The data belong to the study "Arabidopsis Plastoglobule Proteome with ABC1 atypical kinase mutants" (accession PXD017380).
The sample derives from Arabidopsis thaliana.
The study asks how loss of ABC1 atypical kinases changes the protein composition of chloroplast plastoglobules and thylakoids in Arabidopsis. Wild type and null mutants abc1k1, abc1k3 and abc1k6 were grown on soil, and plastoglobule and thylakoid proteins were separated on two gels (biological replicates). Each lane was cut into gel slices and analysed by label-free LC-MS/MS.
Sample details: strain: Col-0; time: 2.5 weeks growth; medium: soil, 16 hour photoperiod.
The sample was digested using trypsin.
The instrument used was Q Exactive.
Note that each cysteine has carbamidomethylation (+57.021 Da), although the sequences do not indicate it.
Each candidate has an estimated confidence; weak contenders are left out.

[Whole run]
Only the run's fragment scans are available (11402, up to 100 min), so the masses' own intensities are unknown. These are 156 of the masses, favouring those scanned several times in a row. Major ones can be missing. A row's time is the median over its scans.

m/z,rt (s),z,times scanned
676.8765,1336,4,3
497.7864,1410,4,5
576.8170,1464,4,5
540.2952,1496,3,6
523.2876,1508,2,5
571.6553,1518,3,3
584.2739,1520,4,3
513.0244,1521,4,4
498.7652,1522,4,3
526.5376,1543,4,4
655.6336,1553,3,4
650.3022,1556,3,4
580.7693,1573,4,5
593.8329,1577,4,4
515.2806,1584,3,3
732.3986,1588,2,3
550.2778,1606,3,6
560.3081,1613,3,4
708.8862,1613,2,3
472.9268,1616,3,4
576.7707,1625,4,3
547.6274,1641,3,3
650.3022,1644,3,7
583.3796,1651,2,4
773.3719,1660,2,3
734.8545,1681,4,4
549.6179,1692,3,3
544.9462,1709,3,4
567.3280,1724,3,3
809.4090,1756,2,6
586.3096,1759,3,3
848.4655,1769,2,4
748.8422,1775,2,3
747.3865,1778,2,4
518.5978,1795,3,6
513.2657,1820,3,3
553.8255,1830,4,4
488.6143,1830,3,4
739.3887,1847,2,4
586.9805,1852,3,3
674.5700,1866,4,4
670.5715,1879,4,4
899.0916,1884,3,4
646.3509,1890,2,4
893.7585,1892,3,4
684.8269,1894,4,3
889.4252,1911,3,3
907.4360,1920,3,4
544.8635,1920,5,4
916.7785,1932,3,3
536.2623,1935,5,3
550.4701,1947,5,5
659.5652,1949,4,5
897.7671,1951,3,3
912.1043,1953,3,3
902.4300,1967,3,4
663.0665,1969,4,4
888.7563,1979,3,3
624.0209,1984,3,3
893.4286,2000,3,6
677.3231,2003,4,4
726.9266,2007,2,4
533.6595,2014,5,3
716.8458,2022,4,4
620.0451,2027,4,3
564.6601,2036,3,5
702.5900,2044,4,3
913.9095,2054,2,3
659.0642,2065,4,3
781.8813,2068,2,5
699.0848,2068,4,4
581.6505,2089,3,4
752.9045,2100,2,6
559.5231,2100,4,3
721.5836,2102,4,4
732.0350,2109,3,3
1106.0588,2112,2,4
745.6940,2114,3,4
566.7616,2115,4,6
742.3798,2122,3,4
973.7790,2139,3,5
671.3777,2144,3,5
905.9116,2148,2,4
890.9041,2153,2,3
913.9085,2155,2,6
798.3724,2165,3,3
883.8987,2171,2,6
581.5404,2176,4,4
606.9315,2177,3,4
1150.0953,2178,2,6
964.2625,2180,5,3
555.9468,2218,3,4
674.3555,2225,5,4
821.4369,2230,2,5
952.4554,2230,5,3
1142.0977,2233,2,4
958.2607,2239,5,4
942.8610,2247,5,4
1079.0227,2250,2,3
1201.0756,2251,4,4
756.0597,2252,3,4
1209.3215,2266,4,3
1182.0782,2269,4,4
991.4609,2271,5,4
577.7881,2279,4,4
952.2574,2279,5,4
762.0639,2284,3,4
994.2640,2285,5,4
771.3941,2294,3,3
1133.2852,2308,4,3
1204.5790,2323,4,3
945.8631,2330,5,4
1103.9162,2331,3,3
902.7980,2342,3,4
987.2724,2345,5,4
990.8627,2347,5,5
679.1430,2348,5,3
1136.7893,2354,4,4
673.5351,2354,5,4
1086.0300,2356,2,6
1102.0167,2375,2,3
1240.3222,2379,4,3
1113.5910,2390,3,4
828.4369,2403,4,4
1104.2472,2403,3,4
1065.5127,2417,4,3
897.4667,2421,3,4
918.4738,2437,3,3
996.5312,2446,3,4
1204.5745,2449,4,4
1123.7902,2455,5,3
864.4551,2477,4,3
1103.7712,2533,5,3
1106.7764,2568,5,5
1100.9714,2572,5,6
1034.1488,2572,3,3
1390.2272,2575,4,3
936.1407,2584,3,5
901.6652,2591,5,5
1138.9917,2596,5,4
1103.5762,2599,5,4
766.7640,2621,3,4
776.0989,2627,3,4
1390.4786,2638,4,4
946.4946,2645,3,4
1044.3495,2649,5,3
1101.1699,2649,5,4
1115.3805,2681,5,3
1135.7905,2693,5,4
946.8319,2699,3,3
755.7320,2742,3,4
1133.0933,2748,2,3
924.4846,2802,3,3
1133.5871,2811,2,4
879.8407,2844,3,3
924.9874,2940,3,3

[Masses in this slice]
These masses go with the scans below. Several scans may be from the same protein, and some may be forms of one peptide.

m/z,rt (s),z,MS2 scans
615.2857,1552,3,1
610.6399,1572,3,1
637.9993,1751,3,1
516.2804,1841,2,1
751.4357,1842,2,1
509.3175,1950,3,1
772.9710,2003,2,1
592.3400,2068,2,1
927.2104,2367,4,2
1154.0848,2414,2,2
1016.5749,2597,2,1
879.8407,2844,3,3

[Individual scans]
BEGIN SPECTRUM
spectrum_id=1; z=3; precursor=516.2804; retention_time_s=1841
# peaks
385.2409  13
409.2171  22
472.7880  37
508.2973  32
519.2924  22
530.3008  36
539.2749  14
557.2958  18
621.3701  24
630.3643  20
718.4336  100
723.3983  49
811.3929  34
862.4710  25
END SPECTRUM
Proposed peptides:
1. VQETVQGSPLVYAR, 90%
Marked peaks: y3 = 409.2171, y4 = 508.2973, b5-H2O = 539.2749, b5 = 557.2958, y5 = 621.3701, y6 = 718.4336, b8-H2O = 811.3929, y8 = 862.4710

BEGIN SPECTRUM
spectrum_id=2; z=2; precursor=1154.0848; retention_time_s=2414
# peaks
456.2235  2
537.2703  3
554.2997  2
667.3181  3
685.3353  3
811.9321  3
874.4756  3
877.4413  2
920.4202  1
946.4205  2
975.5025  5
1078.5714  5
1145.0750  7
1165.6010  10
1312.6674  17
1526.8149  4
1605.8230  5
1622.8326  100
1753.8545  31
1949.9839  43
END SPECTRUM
Proposed peptides:
1. QTGAPVMPNVFSGFNGVTASVAR, 90%
Marked peaks: b6-NH3 = 537.2703, b6 = 554.2997, b7 = 685.3353, y9 = 874.4756, y17^2 = 877.4413, y19^2 = 975.5025, y11 = 1078.5714, parent-H2O^2 = 1145.0750, y12 = 1165.6010, y13 = 1312.6674, y16 = 1622.8326, y19 = 1949.9839

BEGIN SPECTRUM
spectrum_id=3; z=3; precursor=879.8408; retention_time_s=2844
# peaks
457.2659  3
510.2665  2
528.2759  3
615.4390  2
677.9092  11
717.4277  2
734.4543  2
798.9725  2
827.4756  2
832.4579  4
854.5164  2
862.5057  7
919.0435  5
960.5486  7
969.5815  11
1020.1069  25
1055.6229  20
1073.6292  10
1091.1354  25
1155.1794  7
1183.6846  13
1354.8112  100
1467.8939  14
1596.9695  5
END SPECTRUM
Proposed peptides:
1. SALGQAATTLQQLPALIKDTLASGLR, 99%
Marked peaks: b6-H2O = 510.2665, b6 = 528.2759, y13^2 = 677.9092, y7 = 717.4277, y14^2 = 734.4543, y8 = 832.4579, y16^2 = 862.5057, y17^2 = 919.0435, y9 = 960.5486, y18^2 = 969.5815, y19^2 = 1020.1069, y20^2 = 1055.6229, y10 = 1073.6292, y21^2 = 1091.1354, y22^2 = 1155.1794, y23^2 = 1183.6846, y13 = 1354.8112, y14 = 1467.8939

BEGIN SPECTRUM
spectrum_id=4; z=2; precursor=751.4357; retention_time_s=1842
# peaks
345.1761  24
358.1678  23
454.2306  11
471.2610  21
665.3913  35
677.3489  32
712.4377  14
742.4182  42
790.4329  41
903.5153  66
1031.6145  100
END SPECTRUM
Proposed peptides:
1. ATANIKLLNSIESK, 90%
Marked peaks: y3-H2O = 345.1761, b5-NH3 = 454.2306, b5 = 471.2610, y12^2 = 665.3913, y6 = 677.3489, b7 = 712.4377, y7 = 790.4329, y8 = 903.5153, y9 = 1031.6145

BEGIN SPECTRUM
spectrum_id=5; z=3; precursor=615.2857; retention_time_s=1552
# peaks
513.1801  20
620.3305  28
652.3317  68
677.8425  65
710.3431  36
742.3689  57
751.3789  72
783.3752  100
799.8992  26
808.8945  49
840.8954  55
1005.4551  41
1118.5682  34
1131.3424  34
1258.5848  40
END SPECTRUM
Proposed peptides:
1. YDFDGKLAM[Oxidation]SM[Oxidation]TAHPK, 90%
Marked peaks: y12-CH4SO^2 = 620.3305, y12^2 = 652.3317, y14-CH4SO^2 = 751.3789, y14^2 = 783.3752, y15-CH4SO^2 = 808.8945, y15^2 = 840.8954, y9 = 1005.4551

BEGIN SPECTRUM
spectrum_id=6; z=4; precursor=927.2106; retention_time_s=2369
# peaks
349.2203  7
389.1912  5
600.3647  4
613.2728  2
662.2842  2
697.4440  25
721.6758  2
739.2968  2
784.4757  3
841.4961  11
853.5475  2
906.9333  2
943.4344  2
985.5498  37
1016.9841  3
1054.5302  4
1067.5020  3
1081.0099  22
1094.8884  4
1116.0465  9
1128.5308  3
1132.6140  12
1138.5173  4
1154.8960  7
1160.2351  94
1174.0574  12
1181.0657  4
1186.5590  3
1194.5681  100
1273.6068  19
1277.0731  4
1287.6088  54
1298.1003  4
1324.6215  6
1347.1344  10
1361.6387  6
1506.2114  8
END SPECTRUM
Proposed peptides:
1. LNPTPRPTTSPCFEGRWNFEWFGSGSPGLLAAR, 90%
Marked peaks: y7^2 = 349.2203, y7 = 697.4440, y8 = 784.4757, y9 = 841.4961, y11 = 985.5498, y19^2 = 1054.5302, y12 = 1132.6140, y31^3 = 1160.2351, b20^2 = 1194.5681, b21^2 = 1287.6088

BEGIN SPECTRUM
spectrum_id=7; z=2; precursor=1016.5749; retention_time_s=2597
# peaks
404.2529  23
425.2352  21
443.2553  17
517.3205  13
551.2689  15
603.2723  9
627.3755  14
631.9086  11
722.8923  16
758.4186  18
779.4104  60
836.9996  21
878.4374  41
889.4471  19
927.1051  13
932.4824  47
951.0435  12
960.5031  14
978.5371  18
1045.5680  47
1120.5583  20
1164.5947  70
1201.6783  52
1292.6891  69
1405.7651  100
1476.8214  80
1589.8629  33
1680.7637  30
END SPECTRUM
Proposed peptides:
1. ESLLLALKDAGGFEALVTGK, 90%
Marked peaks: y4 = 404.2529, b4-H2O = 425.2352, b4 = 443.2553, b6 = 627.3755, b14^2 = 722.8923, b15^2 = 758.4186, y10-H2O = 960.5031, y10 = 978.5371, y12 = 1164.5947, y13 = 1292.6891, y14 = 1405.7651, y15 = 1476.8214, y16 = 1589.8629

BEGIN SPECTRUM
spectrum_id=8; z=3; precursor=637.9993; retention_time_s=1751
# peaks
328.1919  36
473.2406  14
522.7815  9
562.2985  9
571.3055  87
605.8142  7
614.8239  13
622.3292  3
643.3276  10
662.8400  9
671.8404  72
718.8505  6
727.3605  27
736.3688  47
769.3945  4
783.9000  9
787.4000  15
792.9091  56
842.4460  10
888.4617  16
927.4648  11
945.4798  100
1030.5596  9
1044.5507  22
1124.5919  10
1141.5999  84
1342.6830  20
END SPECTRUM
Proposed peptides:
1. DLVLEGGSPVGTDNGKTPR, 99%
Marked peaks: b3 = 328.1919, y9^2 = 473.2406, y10^2 = 522.7815, y11-H2O^2 = 562.2985, y11^2 = 571.3055, y12-H2O^2 = 605.8142, y12^2 = 614.8239, y13^2 = 643.3276, y14-H2O^2 = 662.8400, y14^2 = 671.8404, y15-H2O^2 = 727.3605, y15^2 = 736.3688, y7-H2O = 769.3945, y16-H2O^2 = 783.9000, y7 = 787.4000, y16^2 = 792.9091, y17^2 = 842.4460, y8 = 888.4617, y9-H2O = 927.4648, y9 = 945.4798, y10 = 1044.5507, y11-NH3 = 1124.5919, y11 = 1141.5999, y14 = 1342.6830

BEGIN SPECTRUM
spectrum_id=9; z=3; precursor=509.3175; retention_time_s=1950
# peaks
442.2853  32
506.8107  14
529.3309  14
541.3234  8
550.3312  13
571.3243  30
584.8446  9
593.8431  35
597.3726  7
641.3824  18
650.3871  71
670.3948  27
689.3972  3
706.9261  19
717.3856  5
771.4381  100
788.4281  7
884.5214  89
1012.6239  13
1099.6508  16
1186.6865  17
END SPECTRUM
Proposed peptides:
1. IILSSKLTVEGPLR, 99%
Marked peaks: y4 = 442.2853, y9^2 = 506.8107, y10-H2O^2 = 541.3234, y10^2 = 550.3312, y5 = 571.3243, y11-H2O^2 = 584.8446, y11^2 = 593.8431, y12-H2O^2 = 641.3824, y12^2 = 650.3871, y6 = 670.3948, y13^2 = 706.9261, y7 = 771.4381, y8 = 884.5214, y9 = 1012.6239, y10 = 1099.6508, y11 = 1186.6865

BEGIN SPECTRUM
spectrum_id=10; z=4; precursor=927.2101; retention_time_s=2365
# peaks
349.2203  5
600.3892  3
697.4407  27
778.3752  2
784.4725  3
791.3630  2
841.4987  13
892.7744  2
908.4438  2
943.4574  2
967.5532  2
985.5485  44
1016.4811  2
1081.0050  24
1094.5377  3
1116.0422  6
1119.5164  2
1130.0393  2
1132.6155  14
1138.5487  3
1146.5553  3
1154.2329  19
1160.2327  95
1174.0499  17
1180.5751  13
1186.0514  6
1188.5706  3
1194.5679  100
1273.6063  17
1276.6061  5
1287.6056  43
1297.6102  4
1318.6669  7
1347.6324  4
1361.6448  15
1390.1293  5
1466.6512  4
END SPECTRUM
Same precursor as scan 6 and at about the same time. The peaks in common include that scan's b21^2, y7, y7^2, y8, y9, y11, y12 and y31^3.
Proposed peptides:
1. LNPTPRPTTSPCFEGRWNFEWFGSGSPGLLAAR, 90%
Marked peaks: y7^2 = 349.2203, y6 = 600.3892, y7 = 697.4407, y8 = 784.4725, b14-NH3^2 = 791.3630, y9 = 841.4987, y11 = 985.5485, b19^2 = 1130.0393, y12 = 1132.6155, b31^3 = 1154.2329, y31^3 = 1160.2327, b20-NH3^2 = 1186.0514, b20^2 = 1194.5679, b21^2 = 1287.6056, y13 = 1318.6669

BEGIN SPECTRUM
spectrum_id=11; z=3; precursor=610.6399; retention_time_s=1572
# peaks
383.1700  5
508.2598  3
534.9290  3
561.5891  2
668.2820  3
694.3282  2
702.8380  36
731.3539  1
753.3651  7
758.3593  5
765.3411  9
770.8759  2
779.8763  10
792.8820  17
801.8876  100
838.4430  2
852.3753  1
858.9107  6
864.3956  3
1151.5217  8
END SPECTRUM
Proposed peptides:
1. LNPTPRPTTSPCFEGR, 99%
Marked peaks: y6^2 = 383.1700, y4 = 508.2598, y14^3 = 534.9290, y5 = 668.2820, y12-NH3^2 = 694.3282, y12^2 = 702.8380, y13^2 = 753.3651, y6 = 765.3411, y14-H2O^2 = 792.8820, y14^2 = 801.8876, y7 = 852.3753, y15^2 = 858.9107, y10 = 1151.5217

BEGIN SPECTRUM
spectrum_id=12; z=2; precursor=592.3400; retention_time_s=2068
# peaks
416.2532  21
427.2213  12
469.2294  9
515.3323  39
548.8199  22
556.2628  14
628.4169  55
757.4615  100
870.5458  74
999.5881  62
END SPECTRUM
Proposed peptides:
1. SPELEIVAAVR, 99%
Marked peaks: b4 = 427.2213, internal PELE = 469.2294, y5 = 515.3323, y10^2 = 548.8199, b5 = 556.2628, y6 = 628.4169, y7 = 757.4615, y8 = 870.5458, y9 = 999.5881

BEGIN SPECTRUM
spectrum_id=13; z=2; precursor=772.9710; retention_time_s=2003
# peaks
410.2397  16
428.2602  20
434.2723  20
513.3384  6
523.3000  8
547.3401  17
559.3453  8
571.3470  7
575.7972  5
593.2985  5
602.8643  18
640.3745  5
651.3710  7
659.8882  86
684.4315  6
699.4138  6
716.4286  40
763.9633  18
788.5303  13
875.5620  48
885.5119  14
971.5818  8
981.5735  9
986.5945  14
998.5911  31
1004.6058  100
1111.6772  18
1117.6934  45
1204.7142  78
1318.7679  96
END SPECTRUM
Proposed peptides:
1. LLNSIESKIILSSK, 99%
Marked peaks: b4-H2O = 410.2397, y5 = 547.3401, y10^2 = 559.3453, y11^2 = 602.8643, y12-NH3^2 = 651.3710, y12^2 = 659.8882, y13^2 = 716.4286, parent-H2O^2 = 763.9633, y7 = 788.5303, y8 = 875.5620, b8 = 885.5119, b9-NH3 = 981.5735, y9-H2O = 986.5945, b9 = 998.5911, y9 = 1004.6058, b10 = 1111.6772, y10 = 1117.6934, y11 = 1204.7142, y12 = 1318.7679

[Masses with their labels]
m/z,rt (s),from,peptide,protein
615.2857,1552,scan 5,YDFDGKLAM[Oxidation]SM[Oxidation]TAHPK,CCD4
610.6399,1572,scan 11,LNPTPRPTTSPCFEGR,PAP13
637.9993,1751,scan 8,DLVLEGGSPVGTDNGKTPR,CCD4
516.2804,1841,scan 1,VQETVQGSPLVYAR,PAP13
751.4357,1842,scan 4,ATANIKLLNSIESK,PAP13
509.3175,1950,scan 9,IILSSKLTVEGPLR,PAP13
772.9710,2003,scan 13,LLNSIESKIILSSK,PAP13
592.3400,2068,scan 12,SPELEIVAAVR,CCD4
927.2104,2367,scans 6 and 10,LNPTPRPTTSPCFEGRWNFEWFGSGSPGLLAAR,PAP13
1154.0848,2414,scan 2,QTGAPVMPNVFSGFNGVTASVAR,CCD4
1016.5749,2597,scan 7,ESLLLALKDAGGFEALVTGK,PAP13
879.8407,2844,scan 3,SALGQAATTLQQLPALIKDTLASGLR,PAP13

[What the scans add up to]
- Scans 1, 3, 4, 6, 7, 9, 10, 11 and 13: 8 peptides of Probable plastid-lipid-associated protein 13, chloroplastic (PAP13, Q8S9M1). These scans cover residues 51-64, 73-92, 111-143, 170-197 and 223-248 of its 299 residues.
- Scans 2, 5, 8 and 12: 4 peptides of Probable carotenoid cleavage dioxygenase 4, chloroplastic (CCD4, O49675). These scans cover residues 193-215, 274-289, 360-378 and 563-573 of its 595 residues.